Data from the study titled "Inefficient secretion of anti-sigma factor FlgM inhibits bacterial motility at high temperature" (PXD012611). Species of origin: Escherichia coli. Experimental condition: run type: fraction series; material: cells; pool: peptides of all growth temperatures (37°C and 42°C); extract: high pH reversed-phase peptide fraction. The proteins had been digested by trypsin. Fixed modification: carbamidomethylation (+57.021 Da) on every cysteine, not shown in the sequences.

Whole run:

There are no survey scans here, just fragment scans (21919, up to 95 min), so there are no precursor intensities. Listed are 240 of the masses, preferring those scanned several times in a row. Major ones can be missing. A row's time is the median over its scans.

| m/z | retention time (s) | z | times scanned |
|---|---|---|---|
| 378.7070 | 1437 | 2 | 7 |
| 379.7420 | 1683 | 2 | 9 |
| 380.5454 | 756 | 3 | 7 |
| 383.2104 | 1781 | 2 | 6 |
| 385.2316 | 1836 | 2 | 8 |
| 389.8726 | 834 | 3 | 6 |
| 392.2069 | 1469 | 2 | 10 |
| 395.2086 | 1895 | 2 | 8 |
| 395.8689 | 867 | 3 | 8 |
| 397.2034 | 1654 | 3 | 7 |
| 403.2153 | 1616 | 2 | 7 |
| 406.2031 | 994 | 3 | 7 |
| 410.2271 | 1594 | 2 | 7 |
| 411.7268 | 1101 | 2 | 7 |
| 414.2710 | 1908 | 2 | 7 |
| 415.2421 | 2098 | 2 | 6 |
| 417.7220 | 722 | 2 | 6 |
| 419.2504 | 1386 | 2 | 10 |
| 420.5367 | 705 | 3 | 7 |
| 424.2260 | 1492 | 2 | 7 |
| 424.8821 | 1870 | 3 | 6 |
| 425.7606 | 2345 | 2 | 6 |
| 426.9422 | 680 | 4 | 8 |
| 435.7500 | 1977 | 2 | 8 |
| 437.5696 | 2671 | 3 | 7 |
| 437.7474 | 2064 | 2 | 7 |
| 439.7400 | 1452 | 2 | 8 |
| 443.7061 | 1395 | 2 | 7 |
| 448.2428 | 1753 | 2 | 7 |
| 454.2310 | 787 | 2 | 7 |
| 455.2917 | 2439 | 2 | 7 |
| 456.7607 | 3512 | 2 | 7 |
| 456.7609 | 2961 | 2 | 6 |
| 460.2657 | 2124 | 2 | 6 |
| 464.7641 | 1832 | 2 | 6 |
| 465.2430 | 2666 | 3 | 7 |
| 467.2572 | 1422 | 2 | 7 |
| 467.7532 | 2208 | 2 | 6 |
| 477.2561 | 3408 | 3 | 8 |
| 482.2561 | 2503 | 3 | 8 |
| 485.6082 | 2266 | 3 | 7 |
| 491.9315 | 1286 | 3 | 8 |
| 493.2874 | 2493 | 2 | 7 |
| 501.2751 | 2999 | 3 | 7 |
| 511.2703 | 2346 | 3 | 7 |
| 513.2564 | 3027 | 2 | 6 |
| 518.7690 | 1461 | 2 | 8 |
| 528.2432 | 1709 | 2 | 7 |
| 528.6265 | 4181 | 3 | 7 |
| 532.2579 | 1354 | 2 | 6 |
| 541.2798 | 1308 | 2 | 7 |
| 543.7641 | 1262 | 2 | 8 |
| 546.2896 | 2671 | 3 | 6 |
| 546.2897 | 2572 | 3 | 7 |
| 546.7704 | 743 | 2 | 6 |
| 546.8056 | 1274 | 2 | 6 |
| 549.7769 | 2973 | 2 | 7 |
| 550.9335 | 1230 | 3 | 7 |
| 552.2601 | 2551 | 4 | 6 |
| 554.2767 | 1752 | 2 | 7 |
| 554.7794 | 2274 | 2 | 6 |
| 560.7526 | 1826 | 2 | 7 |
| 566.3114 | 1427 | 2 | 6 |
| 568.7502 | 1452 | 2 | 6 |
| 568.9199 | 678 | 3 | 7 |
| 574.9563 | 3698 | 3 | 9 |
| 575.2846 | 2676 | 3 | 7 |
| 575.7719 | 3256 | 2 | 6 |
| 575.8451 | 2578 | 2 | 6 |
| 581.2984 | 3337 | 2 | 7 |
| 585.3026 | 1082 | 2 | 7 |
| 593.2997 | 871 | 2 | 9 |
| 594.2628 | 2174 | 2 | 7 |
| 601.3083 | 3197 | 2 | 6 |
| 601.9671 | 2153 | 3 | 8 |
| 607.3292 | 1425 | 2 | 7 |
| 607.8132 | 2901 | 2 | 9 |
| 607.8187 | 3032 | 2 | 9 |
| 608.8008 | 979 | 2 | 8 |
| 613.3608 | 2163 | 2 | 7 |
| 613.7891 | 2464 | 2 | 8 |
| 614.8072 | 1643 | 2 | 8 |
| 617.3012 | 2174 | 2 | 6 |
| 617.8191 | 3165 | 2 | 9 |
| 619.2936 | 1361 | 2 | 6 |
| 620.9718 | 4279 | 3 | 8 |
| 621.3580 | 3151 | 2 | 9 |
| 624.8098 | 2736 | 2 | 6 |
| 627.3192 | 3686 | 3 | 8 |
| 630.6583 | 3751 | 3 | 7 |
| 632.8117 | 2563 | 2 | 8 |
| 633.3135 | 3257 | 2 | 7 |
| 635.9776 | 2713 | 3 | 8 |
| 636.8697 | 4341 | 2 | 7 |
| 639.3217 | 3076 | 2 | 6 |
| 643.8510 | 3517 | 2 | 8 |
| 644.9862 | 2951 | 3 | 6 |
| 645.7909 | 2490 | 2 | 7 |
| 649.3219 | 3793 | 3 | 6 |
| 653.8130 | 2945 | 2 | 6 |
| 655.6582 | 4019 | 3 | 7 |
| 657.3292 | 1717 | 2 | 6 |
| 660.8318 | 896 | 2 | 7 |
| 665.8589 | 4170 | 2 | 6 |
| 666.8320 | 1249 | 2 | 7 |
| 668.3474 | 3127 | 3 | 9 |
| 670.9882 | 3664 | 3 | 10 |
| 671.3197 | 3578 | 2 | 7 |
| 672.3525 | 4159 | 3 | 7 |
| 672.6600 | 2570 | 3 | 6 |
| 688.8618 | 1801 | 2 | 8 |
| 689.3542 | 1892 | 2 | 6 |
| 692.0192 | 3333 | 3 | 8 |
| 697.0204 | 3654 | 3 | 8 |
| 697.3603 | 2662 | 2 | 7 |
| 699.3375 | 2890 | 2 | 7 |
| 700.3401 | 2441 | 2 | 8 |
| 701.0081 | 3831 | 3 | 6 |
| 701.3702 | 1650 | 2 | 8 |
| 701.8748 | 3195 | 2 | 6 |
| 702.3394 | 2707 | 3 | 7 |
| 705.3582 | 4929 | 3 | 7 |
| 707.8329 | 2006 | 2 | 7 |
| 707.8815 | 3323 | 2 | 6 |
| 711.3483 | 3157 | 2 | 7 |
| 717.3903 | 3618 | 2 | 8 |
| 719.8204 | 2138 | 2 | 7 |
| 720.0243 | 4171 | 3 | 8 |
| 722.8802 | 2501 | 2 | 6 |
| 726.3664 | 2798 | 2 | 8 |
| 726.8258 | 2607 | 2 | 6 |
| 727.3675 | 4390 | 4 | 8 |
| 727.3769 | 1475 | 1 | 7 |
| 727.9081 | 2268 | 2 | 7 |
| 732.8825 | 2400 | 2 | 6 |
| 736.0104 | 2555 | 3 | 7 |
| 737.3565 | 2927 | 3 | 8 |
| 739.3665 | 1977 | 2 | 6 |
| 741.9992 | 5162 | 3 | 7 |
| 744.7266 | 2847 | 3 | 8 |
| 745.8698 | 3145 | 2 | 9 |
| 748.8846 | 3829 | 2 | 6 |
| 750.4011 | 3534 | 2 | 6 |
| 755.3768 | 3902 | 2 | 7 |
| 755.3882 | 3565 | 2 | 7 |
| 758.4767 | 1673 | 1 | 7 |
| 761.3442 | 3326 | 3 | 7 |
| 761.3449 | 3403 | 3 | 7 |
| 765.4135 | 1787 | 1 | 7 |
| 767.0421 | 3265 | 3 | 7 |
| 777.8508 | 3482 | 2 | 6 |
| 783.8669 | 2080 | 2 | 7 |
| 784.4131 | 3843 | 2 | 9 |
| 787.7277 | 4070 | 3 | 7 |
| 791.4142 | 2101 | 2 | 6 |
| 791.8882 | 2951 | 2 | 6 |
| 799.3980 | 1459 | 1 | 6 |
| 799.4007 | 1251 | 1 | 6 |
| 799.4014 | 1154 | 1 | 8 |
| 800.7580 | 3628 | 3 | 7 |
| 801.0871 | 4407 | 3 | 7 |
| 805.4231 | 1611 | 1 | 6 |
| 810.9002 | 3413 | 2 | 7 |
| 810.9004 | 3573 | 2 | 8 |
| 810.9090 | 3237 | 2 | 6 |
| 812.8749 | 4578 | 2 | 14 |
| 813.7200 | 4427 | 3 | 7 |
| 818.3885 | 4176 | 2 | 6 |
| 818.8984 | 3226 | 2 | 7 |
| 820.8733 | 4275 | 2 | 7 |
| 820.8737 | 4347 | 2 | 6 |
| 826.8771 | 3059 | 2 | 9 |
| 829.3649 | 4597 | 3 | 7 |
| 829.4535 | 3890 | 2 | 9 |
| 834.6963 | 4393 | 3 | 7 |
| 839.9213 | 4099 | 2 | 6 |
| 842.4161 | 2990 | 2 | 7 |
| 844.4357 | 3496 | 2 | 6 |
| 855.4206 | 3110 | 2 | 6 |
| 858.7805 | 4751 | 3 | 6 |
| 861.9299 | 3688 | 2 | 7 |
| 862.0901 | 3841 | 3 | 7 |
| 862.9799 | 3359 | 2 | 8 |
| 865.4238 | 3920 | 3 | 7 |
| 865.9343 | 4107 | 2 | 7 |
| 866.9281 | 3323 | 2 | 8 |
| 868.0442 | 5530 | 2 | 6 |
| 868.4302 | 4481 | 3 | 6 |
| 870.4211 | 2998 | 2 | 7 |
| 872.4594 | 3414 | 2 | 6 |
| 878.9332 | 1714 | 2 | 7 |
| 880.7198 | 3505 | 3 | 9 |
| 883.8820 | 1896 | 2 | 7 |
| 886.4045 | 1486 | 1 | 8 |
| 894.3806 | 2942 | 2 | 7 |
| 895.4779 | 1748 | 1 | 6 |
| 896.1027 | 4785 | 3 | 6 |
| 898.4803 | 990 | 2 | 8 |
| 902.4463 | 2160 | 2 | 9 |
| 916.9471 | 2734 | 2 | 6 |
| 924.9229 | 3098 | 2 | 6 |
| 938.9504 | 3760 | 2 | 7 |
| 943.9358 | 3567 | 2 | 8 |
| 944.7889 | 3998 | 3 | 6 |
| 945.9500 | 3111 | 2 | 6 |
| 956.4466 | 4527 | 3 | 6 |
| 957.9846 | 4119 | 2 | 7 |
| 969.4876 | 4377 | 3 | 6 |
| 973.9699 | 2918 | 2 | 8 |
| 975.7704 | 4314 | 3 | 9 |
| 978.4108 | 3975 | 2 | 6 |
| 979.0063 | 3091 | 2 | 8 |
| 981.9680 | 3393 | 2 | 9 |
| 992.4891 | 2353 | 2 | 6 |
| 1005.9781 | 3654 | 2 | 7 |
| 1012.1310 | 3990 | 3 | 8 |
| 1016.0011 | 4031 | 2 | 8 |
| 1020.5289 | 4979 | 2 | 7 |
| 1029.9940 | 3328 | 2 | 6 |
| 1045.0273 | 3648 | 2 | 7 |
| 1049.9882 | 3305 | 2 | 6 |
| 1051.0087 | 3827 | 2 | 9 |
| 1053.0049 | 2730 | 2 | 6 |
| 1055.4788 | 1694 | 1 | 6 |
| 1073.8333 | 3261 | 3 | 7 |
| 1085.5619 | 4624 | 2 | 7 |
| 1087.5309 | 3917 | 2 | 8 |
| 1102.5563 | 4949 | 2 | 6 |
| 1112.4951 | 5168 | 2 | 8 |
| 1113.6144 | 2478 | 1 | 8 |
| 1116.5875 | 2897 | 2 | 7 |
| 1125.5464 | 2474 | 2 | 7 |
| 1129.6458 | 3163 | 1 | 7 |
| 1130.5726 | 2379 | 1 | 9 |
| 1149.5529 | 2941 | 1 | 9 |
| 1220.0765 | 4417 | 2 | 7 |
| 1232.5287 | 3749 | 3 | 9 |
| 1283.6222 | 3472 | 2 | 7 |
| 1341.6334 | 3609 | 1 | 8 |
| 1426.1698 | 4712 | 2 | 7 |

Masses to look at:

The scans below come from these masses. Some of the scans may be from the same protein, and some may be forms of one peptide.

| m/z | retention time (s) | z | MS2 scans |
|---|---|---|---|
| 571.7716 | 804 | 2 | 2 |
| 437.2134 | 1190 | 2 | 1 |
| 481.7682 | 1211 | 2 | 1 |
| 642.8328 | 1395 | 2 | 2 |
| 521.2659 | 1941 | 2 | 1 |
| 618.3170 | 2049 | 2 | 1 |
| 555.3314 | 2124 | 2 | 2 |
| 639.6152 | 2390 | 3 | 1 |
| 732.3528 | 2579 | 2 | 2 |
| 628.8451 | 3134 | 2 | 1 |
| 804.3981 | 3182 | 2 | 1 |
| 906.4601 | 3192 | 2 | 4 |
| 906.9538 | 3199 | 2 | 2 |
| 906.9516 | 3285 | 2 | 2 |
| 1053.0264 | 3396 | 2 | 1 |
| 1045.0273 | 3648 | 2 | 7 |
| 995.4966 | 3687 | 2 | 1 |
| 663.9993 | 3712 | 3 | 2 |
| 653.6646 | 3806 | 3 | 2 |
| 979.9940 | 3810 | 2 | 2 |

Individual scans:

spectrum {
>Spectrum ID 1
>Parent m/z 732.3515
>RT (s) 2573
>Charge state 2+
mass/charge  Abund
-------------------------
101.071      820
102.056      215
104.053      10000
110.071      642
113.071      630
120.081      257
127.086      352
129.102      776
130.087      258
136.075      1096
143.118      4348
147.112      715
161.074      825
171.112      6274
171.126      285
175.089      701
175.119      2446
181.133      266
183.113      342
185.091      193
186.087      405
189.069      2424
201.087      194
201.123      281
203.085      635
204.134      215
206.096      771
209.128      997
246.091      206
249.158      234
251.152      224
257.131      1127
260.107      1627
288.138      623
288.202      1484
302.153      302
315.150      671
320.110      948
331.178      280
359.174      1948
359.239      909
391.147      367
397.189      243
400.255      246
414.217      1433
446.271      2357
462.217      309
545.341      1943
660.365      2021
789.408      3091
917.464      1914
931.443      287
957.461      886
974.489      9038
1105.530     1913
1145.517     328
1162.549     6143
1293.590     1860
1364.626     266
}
Candidate sequences:
* VAMGMGQEDVSALR - very strong
From: 3-octaprenyl-4-hydroxybenzoate carboxy-lyase (ubiD, P58194)
Fragment assignments:
m/z 101.07: imm. Q
m/z 102.06: imm. E
m/z 104.05: imm. M
m/z 143.12: a2
m/z 161.07: internal MG-CO
m/z 171.11: b2
m/z 175.09: internal AM-CO
m/z 175.12: y1
m/z 186.09: internal GQ
m/z 189.07: internal MG
m/z 203.09: internal AM
m/z 246.09: internal GMG
m/z 260.11: internal AMG
m/z 288.20: y2
m/z 302.15: b3
m/z 320.11: internal MGM
m/z 331.18: a4
m/z 359.17: b4
m/z 359.24: y3
m/z 391.15: internal AMGM
m/z 446.27: y4
m/z 545.34: y5
m/z 660.37: y6
m/z 789.41: y7
m/z 917.46: y8
m/z 957.46: y9-NH3
m/z 974.49: y9
m/z 1105.53: y10
m/z 1145.52: y11-NH3
m/z 1162.55: y11
m/z 1293.59: y12
m/z 1364.63: y13

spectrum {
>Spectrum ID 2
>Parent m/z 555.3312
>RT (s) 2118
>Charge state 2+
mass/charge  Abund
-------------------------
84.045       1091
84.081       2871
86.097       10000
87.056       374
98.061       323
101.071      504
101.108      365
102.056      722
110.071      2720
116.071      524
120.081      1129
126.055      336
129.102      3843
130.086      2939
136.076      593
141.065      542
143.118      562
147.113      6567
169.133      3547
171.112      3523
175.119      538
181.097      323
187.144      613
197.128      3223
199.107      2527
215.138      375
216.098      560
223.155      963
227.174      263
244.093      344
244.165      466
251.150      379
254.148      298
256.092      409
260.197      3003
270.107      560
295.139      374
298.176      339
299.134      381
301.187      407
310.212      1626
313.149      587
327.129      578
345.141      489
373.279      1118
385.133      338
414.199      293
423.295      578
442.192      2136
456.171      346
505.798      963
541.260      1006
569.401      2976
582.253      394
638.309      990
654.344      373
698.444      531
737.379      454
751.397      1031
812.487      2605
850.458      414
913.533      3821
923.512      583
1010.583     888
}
Candidate sequences:
* VPTNEPVIIK - very strong
From: 5-keto-4-deoxy-D-glucarate aldolase (garL, Q8XAE3)
Fragment assignments:
m/z 84.05: imm. E-H2O
m/z 84.08: imm. K-NH3
m/z 86.10: imm. L/I
m/z 87.06: imm. N
m/z 101.11: imm. K
m/z 102.06: imm. E
m/z 129.10: y1-H2O
m/z 130.09: y1-NH3
m/z 147.11: y1
m/z 169.13: a2
m/z 171.11: internal PT-CO
m/z 181.10: internal PT-H2O
m/z 197.13: b2
m/z 199.11: internal PT
m/z 216.10: internal TN
m/z 227.17: internal II
m/z 244.09: internal NE
m/z 260.20: y2
m/z 295.14: internal PTN-H2O
m/z 298.18: b3
m/z 310.21: internal PVI
m/z 313.15: internal PTN
m/z 327.13: internal TNE-H2O
m/z 345.14: internal TNE
m/z 373.28: y3
m/z 423.30: internal PVII
m/z 442.19: internal PTNE
m/z 505.80: y9^2
m/z 541.26: b5
m/z 569.40: y5
m/z 638.31: b6
m/z 698.44: y6
m/z 737.38: b7
m/z 812.49: y7
m/z 850.46: b8
m/z 913.53: y8
m/z 1010.58: y9

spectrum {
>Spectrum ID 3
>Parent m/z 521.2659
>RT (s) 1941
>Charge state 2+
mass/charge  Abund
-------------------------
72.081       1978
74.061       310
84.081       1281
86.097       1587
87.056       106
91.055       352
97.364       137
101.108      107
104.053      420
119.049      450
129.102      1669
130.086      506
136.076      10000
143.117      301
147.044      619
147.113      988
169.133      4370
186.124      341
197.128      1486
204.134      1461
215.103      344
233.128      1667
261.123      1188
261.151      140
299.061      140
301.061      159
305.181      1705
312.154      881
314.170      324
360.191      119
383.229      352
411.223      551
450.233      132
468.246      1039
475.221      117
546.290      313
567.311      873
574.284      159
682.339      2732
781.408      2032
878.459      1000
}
Candidate sequences:
* YPVDVYTGK - very strong
From: Protein YiiM (yiiM, P32157)
Fragment assignments:
m/z 72.08: imm. V
m/z 74.06: imm. T
m/z 84.08: imm. K-NH3
m/z 101.11: imm. K
m/z 129.10: y1-H2O
m/z 130.09: y1-NH3
m/z 136.08: imm. Y
m/z 147.11: y1
m/z 169.13: internal PV-CO
m/z 186.12: y2-H2O
m/z 197.13: internal PV
m/z 204.13: y2
m/z 215.10: internal VD
m/z 233.13: a2
m/z 261.12: b2
m/z 305.18: y3
m/z 312.15: internal PVD
m/z 314.17: internal VDV
m/z 360.19: b3
m/z 411.22: internal PVDV
m/z 450.23: y4-H2O
m/z 468.25: y4
m/z 475.22: b4
m/z 546.29: a5
m/z 567.31: y5
m/z 574.28: b5
m/z 682.34: y6
m/z 781.41: y7
m/z 878.46: y8

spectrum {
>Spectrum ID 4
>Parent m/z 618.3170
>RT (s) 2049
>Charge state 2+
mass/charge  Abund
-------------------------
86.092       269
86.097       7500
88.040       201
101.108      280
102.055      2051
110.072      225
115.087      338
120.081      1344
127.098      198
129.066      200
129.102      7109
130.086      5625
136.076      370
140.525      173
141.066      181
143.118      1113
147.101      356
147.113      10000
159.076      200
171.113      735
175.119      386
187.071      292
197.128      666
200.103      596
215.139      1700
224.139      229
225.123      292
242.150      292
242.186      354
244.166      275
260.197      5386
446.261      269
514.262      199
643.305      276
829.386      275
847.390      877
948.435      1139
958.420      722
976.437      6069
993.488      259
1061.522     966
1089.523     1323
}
Candidate sequences:
* ELDREFGELK - very strong
From: UPF0304 protein YfbU (yfbU, Q8XCV1)
Fragment assignments:
m/z 86.10: imm. L/I
m/z 88.04: imm. D
m/z 101.11: imm. K
m/z 102.06: a1
m/z 120.08: imm. F
m/z 129.10: y1-H2O
m/z 130.09: y1-NH3
m/z 147.11: y1
m/z 159.08: internal GE-CO
m/z 187.07: internal GE
m/z 215.14: a2
m/z 225.12: b2-H2O
m/z 242.19: y2-H2O
m/z 260.20: y2
m/z 446.26: y4
m/z 514.26: b4
m/z 643.31: b5
m/z 829.39: b7-H2O
m/z 847.39: b7
m/z 948.44: a8
m/z 958.42: b8-H2O
m/z 976.44: b8
m/z 1061.52: a9
m/z 1089.52: b9

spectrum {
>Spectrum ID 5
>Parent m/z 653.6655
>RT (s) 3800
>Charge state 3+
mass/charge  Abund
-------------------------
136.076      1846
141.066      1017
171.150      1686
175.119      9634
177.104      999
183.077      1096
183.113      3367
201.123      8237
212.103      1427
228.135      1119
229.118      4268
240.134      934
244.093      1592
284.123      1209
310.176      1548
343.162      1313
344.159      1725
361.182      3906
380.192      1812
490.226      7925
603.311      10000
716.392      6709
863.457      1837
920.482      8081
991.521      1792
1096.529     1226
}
Candidate sequences:
* EVVQDPAAGTAGFLIEADR - very strong
From: Type I restriction enzyme EcoKI methylase subunit (hsdM, P08957)
Fragment assignments:
m/z 175.12: y1
m/z 201.12: a2
m/z 228.14: internal VQ
m/z 229.12: b2
m/z 240.13: internal PAA
m/z 244.09: internal QD
m/z 284.12: internal DPA
m/z 310.18: b3-H2O
m/z 343.16: internal VQD
m/z 344.16: y3-NH3
m/z 361.18: y3
m/z 490.23: y4
m/z 603.31: y5
m/z 716.39: y6
m/z 863.46: y7
m/z 920.48: y8
m/z 991.52: y9
m/z 1096.53: b12

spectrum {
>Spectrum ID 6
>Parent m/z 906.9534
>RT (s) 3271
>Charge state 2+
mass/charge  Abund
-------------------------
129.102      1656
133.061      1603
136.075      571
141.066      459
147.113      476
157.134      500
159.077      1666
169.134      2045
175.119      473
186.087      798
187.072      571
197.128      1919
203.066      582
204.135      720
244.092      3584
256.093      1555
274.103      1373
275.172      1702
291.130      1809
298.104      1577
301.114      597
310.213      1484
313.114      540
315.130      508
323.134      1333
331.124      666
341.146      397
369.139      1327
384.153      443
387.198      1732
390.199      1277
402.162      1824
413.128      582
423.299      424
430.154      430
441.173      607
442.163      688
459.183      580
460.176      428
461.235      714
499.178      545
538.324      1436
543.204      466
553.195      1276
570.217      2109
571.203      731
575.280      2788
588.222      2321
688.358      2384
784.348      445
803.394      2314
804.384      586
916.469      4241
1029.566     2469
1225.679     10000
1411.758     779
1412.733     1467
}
Candidate sequences:
* ASN[+0.9840]QGEPVILDINADAGK - very strong
From: Septum site-determining protein MinD (minD, P0AEZ5)
Fragment assignments:
m/z 129.10: y1-H2O
m/z 141.07: b2-H2O
m/z 147.11: y1
m/z 159.08: b2
m/z 169.13: internal PV-CO
m/z 186.09: internal QG
m/z 187.07: internal GE
m/z 197.13: internal PV
m/z 203.07: internal SN[+0.9840]
m/z 204.14: y2
m/z 244.09: internal N[+0.9840]Q
m/z 256.09: b3-H2O
m/z 274.10: b3
m/z 275.17: y3
m/z 301.11: internal N[+0.9840]QG
m/z 310.21: internal PVI
m/z 313.11: internal SN[+0.9840]Q-H2O
m/z 315.13: internal QGE
m/z 331.12: internal SN[+0.9840]Q
m/z 384.15: b4-H2O
m/z 390.20: y4
m/z 402.16: b4
m/z 423.30: internal PVIL
m/z 430.15: internal N[+0.9840]QGE
m/z 441.17: b5-H2O
m/z 442.16: b5-NH3
m/z 459.18: b5
m/z 461.24: y5
m/z 538.32: internal PVILD
m/z 570.22: b6-H2O
m/z 571.20: b6-NH3
m/z 575.28: y6
m/z 588.22: b6
m/z 688.36: y7
m/z 784.35: b8
m/z 803.39: y8
m/z 916.47: y9
m/z 1029.57: y10
m/z 1225.68: y12
m/z 1411.76: y14

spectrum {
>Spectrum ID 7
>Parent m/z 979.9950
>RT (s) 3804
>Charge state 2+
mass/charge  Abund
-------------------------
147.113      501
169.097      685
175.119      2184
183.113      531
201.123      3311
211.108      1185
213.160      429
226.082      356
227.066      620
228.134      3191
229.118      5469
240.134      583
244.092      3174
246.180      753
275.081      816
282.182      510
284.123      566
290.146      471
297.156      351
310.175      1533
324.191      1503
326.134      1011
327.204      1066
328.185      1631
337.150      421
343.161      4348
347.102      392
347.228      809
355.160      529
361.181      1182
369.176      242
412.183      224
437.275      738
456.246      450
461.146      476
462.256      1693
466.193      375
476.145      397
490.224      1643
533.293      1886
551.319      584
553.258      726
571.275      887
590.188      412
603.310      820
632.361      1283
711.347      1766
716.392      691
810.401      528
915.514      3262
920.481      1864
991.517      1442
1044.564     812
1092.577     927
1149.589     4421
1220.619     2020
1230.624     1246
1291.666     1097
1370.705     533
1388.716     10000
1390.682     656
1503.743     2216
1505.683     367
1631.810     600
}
The same neutral mass as scan 5, at another charge and at about the same time. Shared peaks include that scan's b2, y1, y3, y4, y5, y6, y8 and y9.
Candidate sequences:
* EVVQDPAAGTAGFLIEADR - very strong
From: Type I restriction enzyme EcoKI methylase subunit (hsdM, P08957)
Fragment assignments:
m/z 169.10: internal PA
m/z 175.12: y1
m/z 201.12: a2
m/z 211.11: b2-H2O
m/z 228.13: internal VQ
m/z 229.12: b2
m/z 240.13: internal PAA
m/z 244.09: internal QD
m/z 284.12: internal DPA
m/z 290.15: y2
m/z 297.16: internal PAAG
m/z 310.18: b3-H2O
m/z 327.20: internal VVQ
m/z 328.19: b3
m/z 343.16: internal VQD
m/z 355.16: internal DPAA
m/z 361.18: y3
m/z 412.18: internal QDPA
m/z 456.25: b4
m/z 490.22: y4
m/z 553.26: b5-H2O
m/z 571.28: b5
m/z 603.31: y5
m/z 716.39: y6
m/z 810.40: b8
m/z 920.48: y8
m/z 991.52: y9
m/z 1092.58: y10
m/z 1149.59: y11
m/z 1220.62: y12
m/z 1291.67: y13
m/z 1370.71: y14-H2O
m/z 1388.72: y14
m/z 1503.74: y15
m/z 1631.81: y16

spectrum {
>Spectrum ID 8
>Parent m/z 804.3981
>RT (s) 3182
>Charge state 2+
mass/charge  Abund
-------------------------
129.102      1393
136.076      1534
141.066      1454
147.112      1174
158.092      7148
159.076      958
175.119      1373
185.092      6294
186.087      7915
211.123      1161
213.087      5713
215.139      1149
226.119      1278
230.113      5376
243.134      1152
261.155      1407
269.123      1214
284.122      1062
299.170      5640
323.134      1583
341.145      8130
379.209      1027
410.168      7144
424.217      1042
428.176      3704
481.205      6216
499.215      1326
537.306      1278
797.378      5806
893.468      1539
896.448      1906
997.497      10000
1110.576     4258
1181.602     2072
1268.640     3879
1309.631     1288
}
Candidate sequences:
* NAIETADGALDLYNK - very strong
From: Hemolysin E (hlyE, Q9REB3)
Fragment assignments:
m/z 129.10: y1-H2O
m/z 136.08: imm. Y
m/z 147.11: y1
m/z 158.09: a2
m/z 186.09: b2
m/z 261.16: y2
m/z 299.17: b3
m/z 424.22: y3
m/z 537.31: y4
m/z 893.47: y8
m/z 1309.63: y12

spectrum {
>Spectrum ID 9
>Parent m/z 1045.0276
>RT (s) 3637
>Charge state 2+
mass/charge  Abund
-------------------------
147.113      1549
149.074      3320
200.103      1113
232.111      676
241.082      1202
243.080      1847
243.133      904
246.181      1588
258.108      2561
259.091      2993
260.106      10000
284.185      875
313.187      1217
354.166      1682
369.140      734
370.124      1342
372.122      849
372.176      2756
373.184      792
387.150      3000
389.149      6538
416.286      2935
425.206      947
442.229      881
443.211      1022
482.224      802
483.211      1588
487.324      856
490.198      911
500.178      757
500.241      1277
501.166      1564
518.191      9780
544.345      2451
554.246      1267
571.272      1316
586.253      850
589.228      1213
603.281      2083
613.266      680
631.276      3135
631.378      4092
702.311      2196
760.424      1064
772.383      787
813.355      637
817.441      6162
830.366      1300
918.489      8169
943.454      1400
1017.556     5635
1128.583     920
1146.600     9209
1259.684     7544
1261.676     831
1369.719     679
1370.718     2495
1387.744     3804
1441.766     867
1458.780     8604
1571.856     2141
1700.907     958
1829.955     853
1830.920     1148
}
Candidate sequences:
* MQEEIAQLEVTGESGAGLVK - very strong
From: Nucleoid-associated protein YbaB (ybaB, P0A8B7)
Fragment assignments:
m/z 147.11: y1
m/z 200.10: internal AQ
m/z 232.11: a2
m/z 241.08: internal EE-H2O
m/z 243.08: b2-NH3
m/z 243.13: internal EI
m/z 246.18: y2
m/z 258.11: internal QE
m/z 259.09: internal EE
m/z 260.11: b2
m/z 313.19: internal IAQ
m/z 354.17: internal EEI-H2O
m/z 369.14: internal QEE-H2O
m/z 372.12: b3-NH3
m/z 372.18: internal EEI
m/z 387.15: internal QEE
m/z 389.15: b3
m/z 416.29: y4
m/z 442.23: internal EIAQ
m/z 443.21: internal EEIA
m/z 487.32: y5
m/z 490.20: a4
m/z 500.18: b4-H2O
m/z 501.17: b4-NH3
m/z 518.19: b4
m/z 544.35: y6
m/z 603.28: a5
m/z 613.27: b5-H2O
m/z 631.28: b5
m/z 631.38: y7
m/z 702.31: b6
m/z 760.42: y8
m/z 817.44: y9
m/z 830.37: b7
m/z 918.49: y10
m/z 943.45: b8
m/z 1017.56: y11
m/z 1128.58: y12-H2O
m/z 1146.60: y12
m/z 1259.68: y13
m/z 1370.72: y14-NH3
m/z 1387.74: y14
m/z 1441.77: y15-NH3
m/z 1458.78: y15
m/z 1571.86: y16
m/z 1700.91: y17
m/z 1829.96: y18

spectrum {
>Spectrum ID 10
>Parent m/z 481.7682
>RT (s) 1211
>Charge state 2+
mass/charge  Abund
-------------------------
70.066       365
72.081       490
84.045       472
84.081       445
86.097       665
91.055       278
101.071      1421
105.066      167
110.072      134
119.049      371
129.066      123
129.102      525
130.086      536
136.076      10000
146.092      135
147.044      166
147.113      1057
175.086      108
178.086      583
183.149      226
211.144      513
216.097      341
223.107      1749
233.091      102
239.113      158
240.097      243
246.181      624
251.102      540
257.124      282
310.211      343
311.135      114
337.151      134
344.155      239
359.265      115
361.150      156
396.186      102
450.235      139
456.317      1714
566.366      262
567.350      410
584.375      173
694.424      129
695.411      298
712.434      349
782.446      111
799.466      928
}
Candidate sequences:
* YSQQPLVK - very strong
From: Potassium-transporting ATPase KdpC subunit (kdpC, Q8X9G0)
Fragment assignments:
m/z 70.07: imm. P
m/z 72.08: imm. V
m/z 84.05: imm. Q-NH3
m/z 84.08: imm. K-NH3
m/z 86.10: imm. L/I
m/z 101.07: imm. Q
m/z 129.10: y1-H2O
m/z 130.09: y1-NH3
m/z 136.08: imm. Y
m/z 147.11: y1
m/z 183.15: internal PL-CO
m/z 211.14: internal PL
m/z 216.10: internal SQ
m/z 223.11: a2
m/z 233.09: b2-H2O
m/z 246.18: y2
m/z 251.10: b2
m/z 257.12: internal QQ
m/z 310.21: internal PLV
m/z 344.16: internal SQQ
m/z 359.27: y3
m/z 361.15: b3-H2O
m/z 456.32: y4
m/z 567.35: y5-NH3
m/z 584.38: y5
m/z 695.41: y6-NH3
m/z 712.43: y6
m/z 782.45: y7-NH3
m/z 799.47: y7

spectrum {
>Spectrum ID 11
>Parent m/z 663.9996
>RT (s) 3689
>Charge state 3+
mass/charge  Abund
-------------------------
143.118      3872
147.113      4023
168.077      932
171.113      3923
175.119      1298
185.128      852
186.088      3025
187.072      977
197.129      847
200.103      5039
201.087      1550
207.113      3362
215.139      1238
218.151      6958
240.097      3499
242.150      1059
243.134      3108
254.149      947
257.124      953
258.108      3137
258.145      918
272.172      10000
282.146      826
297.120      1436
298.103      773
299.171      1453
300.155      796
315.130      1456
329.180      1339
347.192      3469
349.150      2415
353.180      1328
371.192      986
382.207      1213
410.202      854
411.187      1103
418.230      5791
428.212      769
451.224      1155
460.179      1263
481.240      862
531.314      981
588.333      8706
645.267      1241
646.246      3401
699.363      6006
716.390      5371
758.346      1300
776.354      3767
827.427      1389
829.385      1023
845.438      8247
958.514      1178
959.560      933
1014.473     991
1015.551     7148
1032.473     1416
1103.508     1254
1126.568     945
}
Candidate sequences:
* QGYQEGLAQGLEQGLAEAK - very strong
From: Flagellar assembly protein FliH (fliH, P31068)
Fragment assignments:
m/z 143.12: internal GL-CO
m/z 147.11: y1
m/z 168.08: b2-H2O
m/z 171.11: internal GL
m/z 185.13: internal LA
m/z 186.09: b2
m/z 187.07: internal EG
m/z 200.10: internal AQ
m/z 201.09: internal AE
m/z 215.14: internal LE-CO
m/z 218.15: y2
m/z 240.10: internal QE-H2O
m/z 242.15: internal GLA
m/z 243.13: internal LE
m/z 257.12: internal AQG
m/z 258.11: internal QE
m/z 282.15: internal EGL-H2O
m/z 297.12: internal QEG-H2O
m/z 299.17: internal QGL
m/z 300.16: internal EGL
m/z 315.13: internal QEG
m/z 329.18: y3-H2O
m/z 347.19: y3
m/z 349.15: b3
m/z 353.18: internal LEQ-H2O
m/z 371.19: internal LEQ
m/z 418.23: y4
m/z 428.21: internal QEGL
m/z 460.18: b4-NH3
m/z 531.31: y5
m/z 588.33: y6
m/z 645.27: b6-H2O
m/z 646.25: b6-NH3
m/z 699.36: y7-NH3
m/z 716.39: y7
m/z 758.35: b7-H2O
m/z 776.35: b7
m/z 827.43: y8-H2O
m/z 829.39: b8-H2O
m/z 845.44: y8
m/z 958.51: y9
m/z 1014.47: b10-H2O
m/z 1015.55: y10
m/z 1032.47: b10
m/z 1126.57: y11-NH3

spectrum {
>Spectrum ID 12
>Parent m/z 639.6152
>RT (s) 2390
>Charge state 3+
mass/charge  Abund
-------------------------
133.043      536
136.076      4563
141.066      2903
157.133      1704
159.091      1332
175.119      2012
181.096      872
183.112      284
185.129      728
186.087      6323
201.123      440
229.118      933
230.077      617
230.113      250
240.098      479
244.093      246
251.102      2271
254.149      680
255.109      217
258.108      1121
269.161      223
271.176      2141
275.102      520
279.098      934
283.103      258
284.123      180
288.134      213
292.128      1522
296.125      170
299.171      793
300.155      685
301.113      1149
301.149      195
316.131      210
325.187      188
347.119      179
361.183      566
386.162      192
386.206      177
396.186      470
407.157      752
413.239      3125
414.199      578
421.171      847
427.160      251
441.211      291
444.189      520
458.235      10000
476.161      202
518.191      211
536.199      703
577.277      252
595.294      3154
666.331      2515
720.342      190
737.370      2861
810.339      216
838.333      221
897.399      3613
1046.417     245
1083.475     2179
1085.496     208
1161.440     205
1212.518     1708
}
Candidate sequences:
* GGALDYQEWCAAHPGER - very strong
From: 3-octaprenyl-4-hydroxybenzoate carboxy-lyase (ubiD, P58194)
Fragment assignments:
m/z 133.04: imm. C(cam)
m/z 136.08: imm. Y
m/z 157.13: internal AL-CO
m/z 159.09: imm. W
m/z 175.12: y1
m/z 181.10: y3^2
m/z 185.13: internal AL
m/z 186.09: b3
m/z 201.12: internal LD-CO
m/z 229.12: internal LD
m/z 230.11: internal QE-CO
m/z 240.10: internal QE-H2O
m/z 251.10: internal DY-CO
m/z 258.11: internal QE
m/z 271.18: a4
m/z 279.10: internal DY
m/z 284.12: internal PGE
m/z 288.13: internal EW-CO
m/z 292.13: internal YQ
m/z 299.17: b4
m/z 300.16: internal ALD
m/z 316.13: internal EW
m/z 347.12: internal WC
m/z 361.18: y3
m/z 386.21: a5
m/z 396.19: b5-H2O
m/z 407.16: internal DYQ
m/z 414.20: b5
m/z 421.17: internal YQE
m/z 441.21: y4-NH3
m/z 444.19: internal QEW
m/z 458.24: y4
m/z 476.16: internal EWC
m/z 536.20: internal DYQE
m/z 595.29: y5
m/z 666.33: y6
m/z 720.34: y7-NH3
m/z 737.37: y7
m/z 897.40: y8
m/z 1083.48: y9
m/z 1212.52: y10

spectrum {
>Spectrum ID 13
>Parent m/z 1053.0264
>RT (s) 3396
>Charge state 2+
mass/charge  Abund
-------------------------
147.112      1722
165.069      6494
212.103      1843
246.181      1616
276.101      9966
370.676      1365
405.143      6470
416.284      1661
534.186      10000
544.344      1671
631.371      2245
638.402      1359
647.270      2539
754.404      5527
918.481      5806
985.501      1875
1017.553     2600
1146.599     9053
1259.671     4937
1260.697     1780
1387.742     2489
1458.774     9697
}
Relative to scan 9, the neutral mass is about 16.00 Da heavier. Shared peaks include scan 9's y6, y7, y10, y11, y12, y13, y14 and y15. Moved by the same mass: that scan's b2 to 276.10, b3 to 405.14, b4 to 534.19, b5 to 647.27.
Candidate sequences:
* M[+15.9949]QEEIAQLEVTGESGAGLVK - very strong
From: Nucleoid-associated protein YbaB (ybaB, P0A8B7)
Fragment assignments:
m/z 147.11: y1
m/z 212.10: b2-CH4SO
m/z 246.18: y2
m/z 276.10: b2
m/z 405.14: b3
m/z 416.28: y4
m/z 534.19: b4
m/z 544.34: y6
m/z 631.37: y7
m/z 647.27: b5
m/z 918.48: y10
m/z 1017.55: y11
m/z 1146.60: y12
m/z 1259.67: y13
m/z 1387.74: y14
m/z 1458.77: y15

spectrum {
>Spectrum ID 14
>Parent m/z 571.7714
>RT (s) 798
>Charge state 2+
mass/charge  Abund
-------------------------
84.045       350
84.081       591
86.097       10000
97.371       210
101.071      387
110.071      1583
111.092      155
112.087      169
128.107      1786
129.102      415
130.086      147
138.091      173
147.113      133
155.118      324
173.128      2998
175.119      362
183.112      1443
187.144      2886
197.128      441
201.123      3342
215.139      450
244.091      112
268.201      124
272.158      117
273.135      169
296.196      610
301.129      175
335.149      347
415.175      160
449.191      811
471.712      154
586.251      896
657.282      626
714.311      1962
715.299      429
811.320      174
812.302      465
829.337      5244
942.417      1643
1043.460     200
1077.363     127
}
Candidate sequences:
* VTIN[+0.9840]GAHNCR - very strong
From: Nucleoid-associated protein YbaB (ybaB, P0A8B7)
Fragment assignments:
m/z 86.10: imm. L/I
m/z 110.07: imm. H
m/z 112.09: imm. R-NH3
m/z 173.13: a2
m/z 175.12: y1
m/z 183.11: b2-H2O
m/z 187.14: internal TI-CO
m/z 197.13: internal TI-H2O
m/z 201.12: b2
m/z 215.14: internal TI
m/z 244.09: internal N[+0.9840]GA
m/z 296.20: b3-H2O
m/z 335.15: y2
m/z 415.18: y7^2
m/z 449.19: y3
m/z 471.71: y8^2
m/z 586.25: y4
m/z 657.28: y5
m/z 714.31: y6
m/z 812.30: y7-NH3
m/z 829.34: y7
m/z 942.42: y8
m/z 1043.46: y9

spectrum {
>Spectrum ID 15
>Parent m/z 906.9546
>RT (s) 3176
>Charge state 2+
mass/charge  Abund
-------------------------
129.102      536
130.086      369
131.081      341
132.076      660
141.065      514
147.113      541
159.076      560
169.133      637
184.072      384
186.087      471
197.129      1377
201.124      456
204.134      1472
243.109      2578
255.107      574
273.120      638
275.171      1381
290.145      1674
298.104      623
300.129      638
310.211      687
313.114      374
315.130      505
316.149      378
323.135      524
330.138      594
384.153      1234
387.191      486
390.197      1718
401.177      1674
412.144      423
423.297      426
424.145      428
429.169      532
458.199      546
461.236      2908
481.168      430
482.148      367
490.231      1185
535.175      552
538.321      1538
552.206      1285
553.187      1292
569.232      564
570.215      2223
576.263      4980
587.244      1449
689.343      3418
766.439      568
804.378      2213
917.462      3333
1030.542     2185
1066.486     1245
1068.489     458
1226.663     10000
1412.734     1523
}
Same precursor as scan 6, but 2 min earlier. A modification may sit on another residue here, which would move the fragments between the two sites. Shared peaks include scan 6's b2, y1, y2, y3, y4 and y5.
Candidate sequences:
* ASNQGEPVILDIN[+0.9840]ADAGK - very strong
From: Septum site-determining protein MinD (minD, P0AEZ5)
Fragment assignments:
m/z 129.10: y1-H2O
m/z 130.09: y1-NH3
m/z 131.08: a2
m/z 141.07: b2-H2O
m/z 147.11: y1
m/z 159.08: b2
m/z 169.13: internal PV-CO
m/z 186.09: internal QG
m/z 197.13: internal PV
m/z 204.13: y2
m/z 243.11: internal NQ
m/z 255.11: b3-H2O
m/z 273.12: b3
m/z 275.17: y3
m/z 300.13: internal NQG
m/z 310.21: internal PVI
m/z 315.13: internal QGE
m/z 384.15: b4-NH3
m/z 390.20: y4
m/z 401.18: b4
m/z 423.30: internal PVIL
m/z 458.20: b5
m/z 461.24: y5
m/z 538.32: internal PVILD
m/z 569.23: b6-H2O
m/z 570.22: b6-NH3
m/z 576.26: y6
m/z 587.24: b6
m/z 689.34: y7
m/z 804.38: y8
m/z 917.46: y9
m/z 1030.54: y10
m/z 1226.66: y12
m/z 1412.73: y14

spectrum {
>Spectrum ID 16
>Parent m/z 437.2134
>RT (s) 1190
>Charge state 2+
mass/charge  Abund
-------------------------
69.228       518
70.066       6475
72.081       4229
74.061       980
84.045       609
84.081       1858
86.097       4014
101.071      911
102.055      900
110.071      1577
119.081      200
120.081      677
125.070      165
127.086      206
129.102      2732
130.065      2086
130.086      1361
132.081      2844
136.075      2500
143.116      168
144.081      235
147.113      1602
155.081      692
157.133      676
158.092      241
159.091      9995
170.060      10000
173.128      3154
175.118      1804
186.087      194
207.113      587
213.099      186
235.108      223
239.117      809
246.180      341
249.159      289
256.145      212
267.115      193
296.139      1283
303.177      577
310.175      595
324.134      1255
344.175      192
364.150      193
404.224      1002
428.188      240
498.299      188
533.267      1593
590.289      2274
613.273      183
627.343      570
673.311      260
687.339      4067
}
Candidate sequences:
* WPGETQR - very strong
From: 3-octaprenyl-4-hydroxybenzoate carboxy-lyase (ubiD, P58194)
Fragment assignments:
m/z 70.07: imm. P
m/z 74.06: imm. T
m/z 84.05: imm. E-H2O
m/z 101.07: imm. Q
m/z 102.06: imm. E
m/z 158.09: y1-NH3
m/z 159.09: imm. W
m/z 175.12: y1
m/z 256.15: a2
m/z 303.18: y2
m/z 344.18: y6^2
m/z 404.22: y3
m/z 533.27: y4
m/z 590.29: y5
m/z 687.34: y6

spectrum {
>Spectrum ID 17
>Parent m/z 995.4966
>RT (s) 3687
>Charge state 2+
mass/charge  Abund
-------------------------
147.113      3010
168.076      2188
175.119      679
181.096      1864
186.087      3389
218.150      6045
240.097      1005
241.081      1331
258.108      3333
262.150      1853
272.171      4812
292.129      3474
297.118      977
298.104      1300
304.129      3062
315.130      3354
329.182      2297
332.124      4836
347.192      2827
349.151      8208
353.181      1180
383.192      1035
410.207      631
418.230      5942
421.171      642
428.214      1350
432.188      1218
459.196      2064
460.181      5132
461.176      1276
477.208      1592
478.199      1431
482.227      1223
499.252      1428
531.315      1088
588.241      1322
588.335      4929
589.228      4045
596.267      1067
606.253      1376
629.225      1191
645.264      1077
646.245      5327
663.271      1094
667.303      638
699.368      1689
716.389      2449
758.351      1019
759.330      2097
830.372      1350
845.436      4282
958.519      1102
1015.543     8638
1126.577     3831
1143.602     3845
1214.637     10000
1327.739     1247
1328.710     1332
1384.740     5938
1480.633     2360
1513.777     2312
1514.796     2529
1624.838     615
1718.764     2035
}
Same neutral mass as scan 11, in a different charge state and at about the same time. Shared peaks include that scan's y3, y4, y5, y6, y7, y8, y9 and y10.
Candidate sequences:
* QGYQEGLAQGLEQGLAEAK - very strong
From: Flagellar assembly protein FliH (fliH, P31068)
Fragment assignments:
m/z 147.11: y1
m/z 168.08: b2-H2O
m/z 186.09: b2
m/z 218.15: y2
m/z 240.10: internal QE-H2O
m/z 258.11: internal QE
m/z 292.13: internal YQ
m/z 297.12: internal QEG-H2O
m/z 315.13: internal QEG
m/z 329.18: y3-H2O
m/z 332.12: b3-NH3
m/z 347.19: y3
m/z 349.15: b3
m/z 418.23: y4
m/z 421.17: internal YQE
m/z 428.21: internal QEGL
m/z 459.20: b4-H2O
m/z 460.18: b4-NH3
m/z 477.21: b4
m/z 531.32: y5
m/z 588.24: b5-H2O
m/z 588.34: y6
m/z 589.23: b5-NH3
m/z 606.25: b5
m/z 645.26: b6-H2O
m/z 646.25: b6-NH3
m/z 663.27: b6
m/z 699.37: y7-NH3
m/z 716.39: y7
m/z 758.35: b7-H2O
m/z 759.33: b7-NH3
m/z 830.37: b8-NH3
m/z 845.44: y8
m/z 958.52: y9
m/z 1015.54: y10
m/z 1126.58: y11-NH3
m/z 1143.60: y11
m/z 1214.64: y12
m/z 1384.74: y14
m/z 1513.78: y15

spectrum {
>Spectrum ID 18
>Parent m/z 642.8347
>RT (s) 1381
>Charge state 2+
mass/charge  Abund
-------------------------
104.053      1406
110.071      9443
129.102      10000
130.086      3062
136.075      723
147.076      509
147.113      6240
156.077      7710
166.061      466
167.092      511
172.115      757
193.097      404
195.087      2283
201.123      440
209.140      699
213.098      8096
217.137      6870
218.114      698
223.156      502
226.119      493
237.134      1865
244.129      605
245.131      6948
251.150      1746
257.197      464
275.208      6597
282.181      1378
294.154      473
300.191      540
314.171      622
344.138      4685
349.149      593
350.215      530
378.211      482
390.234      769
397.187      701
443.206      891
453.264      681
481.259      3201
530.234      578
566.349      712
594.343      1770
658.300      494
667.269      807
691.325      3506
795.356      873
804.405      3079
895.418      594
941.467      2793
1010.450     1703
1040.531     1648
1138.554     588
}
Candidate sequences:
* MLVHLGEDDKK - very strong
From: Type I restriction enzyme EcoKI methylase subunit (hsdM, P08957)
Fragment assignments:
m/z 104.05: imm. M
m/z 110.07: imm. H
m/z 129.10: y1-H2O
m/z 130.09: y1-NH3
m/z 147.11: y1
m/z 209.14: internal VH-CO
m/z 217.14: a2
m/z 223.16: internal HL-CO
m/z 237.13: internal VH
m/z 244.13: internal DK
m/z 245.13: b2
m/z 251.15: internal HL
m/z 257.20: y2-H2O
m/z 275.21: y2
m/z 350.22: internal LVH
m/z 390.23: y3
m/z 453.26: a4
m/z 481.26: b4
m/z 566.35: a5
m/z 594.34: b5
m/z 691.33: y6
m/z 804.41: y7
m/z 941.47: y8
m/z 1040.53: y9
m/z 1138.55: b10

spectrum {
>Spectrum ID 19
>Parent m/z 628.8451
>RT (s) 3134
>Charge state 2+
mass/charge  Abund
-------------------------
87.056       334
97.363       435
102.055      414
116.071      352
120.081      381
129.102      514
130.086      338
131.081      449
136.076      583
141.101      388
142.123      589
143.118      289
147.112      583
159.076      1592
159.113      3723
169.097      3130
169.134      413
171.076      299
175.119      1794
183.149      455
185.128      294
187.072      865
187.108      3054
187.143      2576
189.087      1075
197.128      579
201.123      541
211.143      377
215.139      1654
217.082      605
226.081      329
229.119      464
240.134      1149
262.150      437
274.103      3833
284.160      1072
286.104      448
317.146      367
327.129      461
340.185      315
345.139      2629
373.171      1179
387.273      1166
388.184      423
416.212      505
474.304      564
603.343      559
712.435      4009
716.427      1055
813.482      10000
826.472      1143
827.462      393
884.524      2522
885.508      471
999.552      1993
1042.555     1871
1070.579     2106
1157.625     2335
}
Candidate sequences:
* VSADAPLELVSR - very strong
From: Protein YiiM (yiiM, P32157)
Fragment assignments:
m/z 102.06: imm. E
m/z 131.08: internal SA-CO
m/z 159.08: internal SA
m/z 159.11: a2
m/z 169.10: b2-H2O
m/z 175.12: y1
m/z 183.15: internal PL-CO
m/z 187.07: internal AD
m/z 187.11: b2
m/z 211.14: internal PL
m/z 240.13: b3-H2O
m/z 262.15: y2
m/z 274.10: internal SAD
m/z 340.19: internal PLE
m/z 345.14: internal SADA
m/z 373.17: b4
m/z 474.30: y4
m/z 603.34: y5
m/z 716.43: y6
m/z 813.48: y7
m/z 884.52: y8
m/z 999.55: y9
m/z 1070.58: y10
m/z 1157.63: y11

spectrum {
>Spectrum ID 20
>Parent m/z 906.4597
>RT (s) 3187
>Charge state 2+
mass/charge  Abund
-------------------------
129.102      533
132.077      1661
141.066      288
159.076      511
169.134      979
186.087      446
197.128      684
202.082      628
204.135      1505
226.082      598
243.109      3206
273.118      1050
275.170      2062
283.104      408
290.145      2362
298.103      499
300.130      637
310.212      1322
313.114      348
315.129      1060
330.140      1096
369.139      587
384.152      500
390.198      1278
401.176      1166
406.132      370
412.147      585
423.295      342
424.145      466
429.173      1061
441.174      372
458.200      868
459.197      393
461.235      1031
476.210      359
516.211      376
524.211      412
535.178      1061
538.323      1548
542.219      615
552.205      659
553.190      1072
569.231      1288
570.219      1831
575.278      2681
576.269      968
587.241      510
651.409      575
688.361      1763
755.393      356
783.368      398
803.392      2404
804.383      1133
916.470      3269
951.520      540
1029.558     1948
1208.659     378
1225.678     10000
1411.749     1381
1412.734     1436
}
Relative to scan 6, this peptide measures about 0.99 Da lighter. Shared peaks include that scan's y5, y6, y7, y8, y9, y10, y12 and y14. Shifted by that mass: scan 6's b3 to 273.12, b4 to 401.18, b5 to 458.20, b6 to 587.24, b8 to 783.37.
Candidate sequences:
* ASNQGEPVILDINADAGK - very strong
From: Septum site-determining protein MinD (minD, P0AEZ5)
Fragment assignments:
m/z 129.10: y1-H2O
m/z 141.07: b2-H2O
m/z 159.08: b2
m/z 169.13: internal PV-CO
m/z 186.09: internal QG
m/z 197.13: internal PV
m/z 202.08: internal SN
m/z 204.14: y2
m/z 243.11: internal NQ
m/z 273.12: b3
m/z 275.17: y3
m/z 300.13: internal NQG
m/z 310.21: internal PVI
m/z 315.13: internal QGE
m/z 330.14: internal SNQ
m/z 384.15: b4-NH3
m/z 390.20: y4
m/z 401.18: b4
m/z 423.30: internal PVIL
m/z 429.17: internal NQGE
m/z 441.17: b5-NH3
m/z 458.20: b5
m/z 461.24: y5
m/z 538.32: internal PVILD
m/z 569.23: b6-H2O
m/z 570.22: b6-NH3
m/z 575.28: y6
m/z 587.24: b6
m/z 651.41: internal PVILDI
m/z 688.36: y7
m/z 783.37: b8
m/z 803.39: y8
m/z 916.47: y9
m/z 1029.56: y10
m/z 1208.66: y12-NH3
m/z 1225.68: y12
m/z 1411.75: y14

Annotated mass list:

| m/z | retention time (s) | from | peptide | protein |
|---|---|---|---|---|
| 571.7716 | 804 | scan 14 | VTIN[+0.9840]GAHNCR | ybaB |
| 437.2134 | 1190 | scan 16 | WPGETQR | ubiD |
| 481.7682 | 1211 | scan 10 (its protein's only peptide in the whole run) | YSQQPLVK | kdpC (rests on one peptide) |
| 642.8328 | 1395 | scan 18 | MLVHLGEDDKK | hsdM |
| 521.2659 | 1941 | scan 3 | YPVDVYTGK | yiiM |
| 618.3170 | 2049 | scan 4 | ELDREFGELK | yfbU |
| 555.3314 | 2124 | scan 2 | VPTNEPVIIK | garL |
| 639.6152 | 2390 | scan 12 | GGALDYQEWCAAHPGER | ubiD |
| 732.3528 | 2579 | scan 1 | VAMGMGQEDVSALR | ubiD |
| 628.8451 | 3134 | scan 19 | VSADAPLELVSR | yiiM |
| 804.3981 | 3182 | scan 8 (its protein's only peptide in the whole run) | NAIETADGALDLYNK | hlyE (rests on one peptide) |
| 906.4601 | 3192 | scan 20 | ASNQGEPVILDINADAGK | minD |
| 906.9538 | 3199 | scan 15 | ASNQGEPVILDIN[+0.9840]ADAGK | minD |
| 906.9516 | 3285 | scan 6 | ASN[+0.9840]QGEPVILDINADAGK | minD |
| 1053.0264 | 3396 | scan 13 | M[+15.9949]QEEIAQLEVTGESGAGLVK | ybaB |
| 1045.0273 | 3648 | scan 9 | MQEEIAQLEVTGESGAGLVK | ybaB |
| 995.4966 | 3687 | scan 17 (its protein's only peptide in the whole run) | QGYQEGLAQGLEQGLAEAK | fliH (rests on one peptide) |
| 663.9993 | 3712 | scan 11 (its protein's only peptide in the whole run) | QGYQEGLAQGLEQGLAEAK | fliH (rests on one peptide) |
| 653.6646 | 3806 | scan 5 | EVVQDPAAGTAGFLIEADR | hsdM |
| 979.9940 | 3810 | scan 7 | EVVQDPAAGTAGFLIEADR | hsdM |

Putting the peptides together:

- Scans 1, 12 and 16: 3 peptides of 3-octaprenyl-4-hydroxybenzoate carboxy-lyase (ubiD, P58194). These scans cover residues 73-86, 198-214 and 459-465 of its 497 residues.
- Scans 3 and 19: 2 peptides of Protein YiiM (yiiM, P32157). These scans cover residues 3-11 and 154-165 of its 224 residues.
- Scans 5, 7 and 18: 2 peptides of Type I restriction enzyme EcoKI methylase subunit (hsdM, P08957). These scans cover residues 74-84 and 169-187 of its 529 residues.
- Scans 9, 13 and 14: 2 peptides of Nucleoid-associated protein YbaB (ybaB, P0A8B7). These scans cover residues 24-53 of its 109 residues.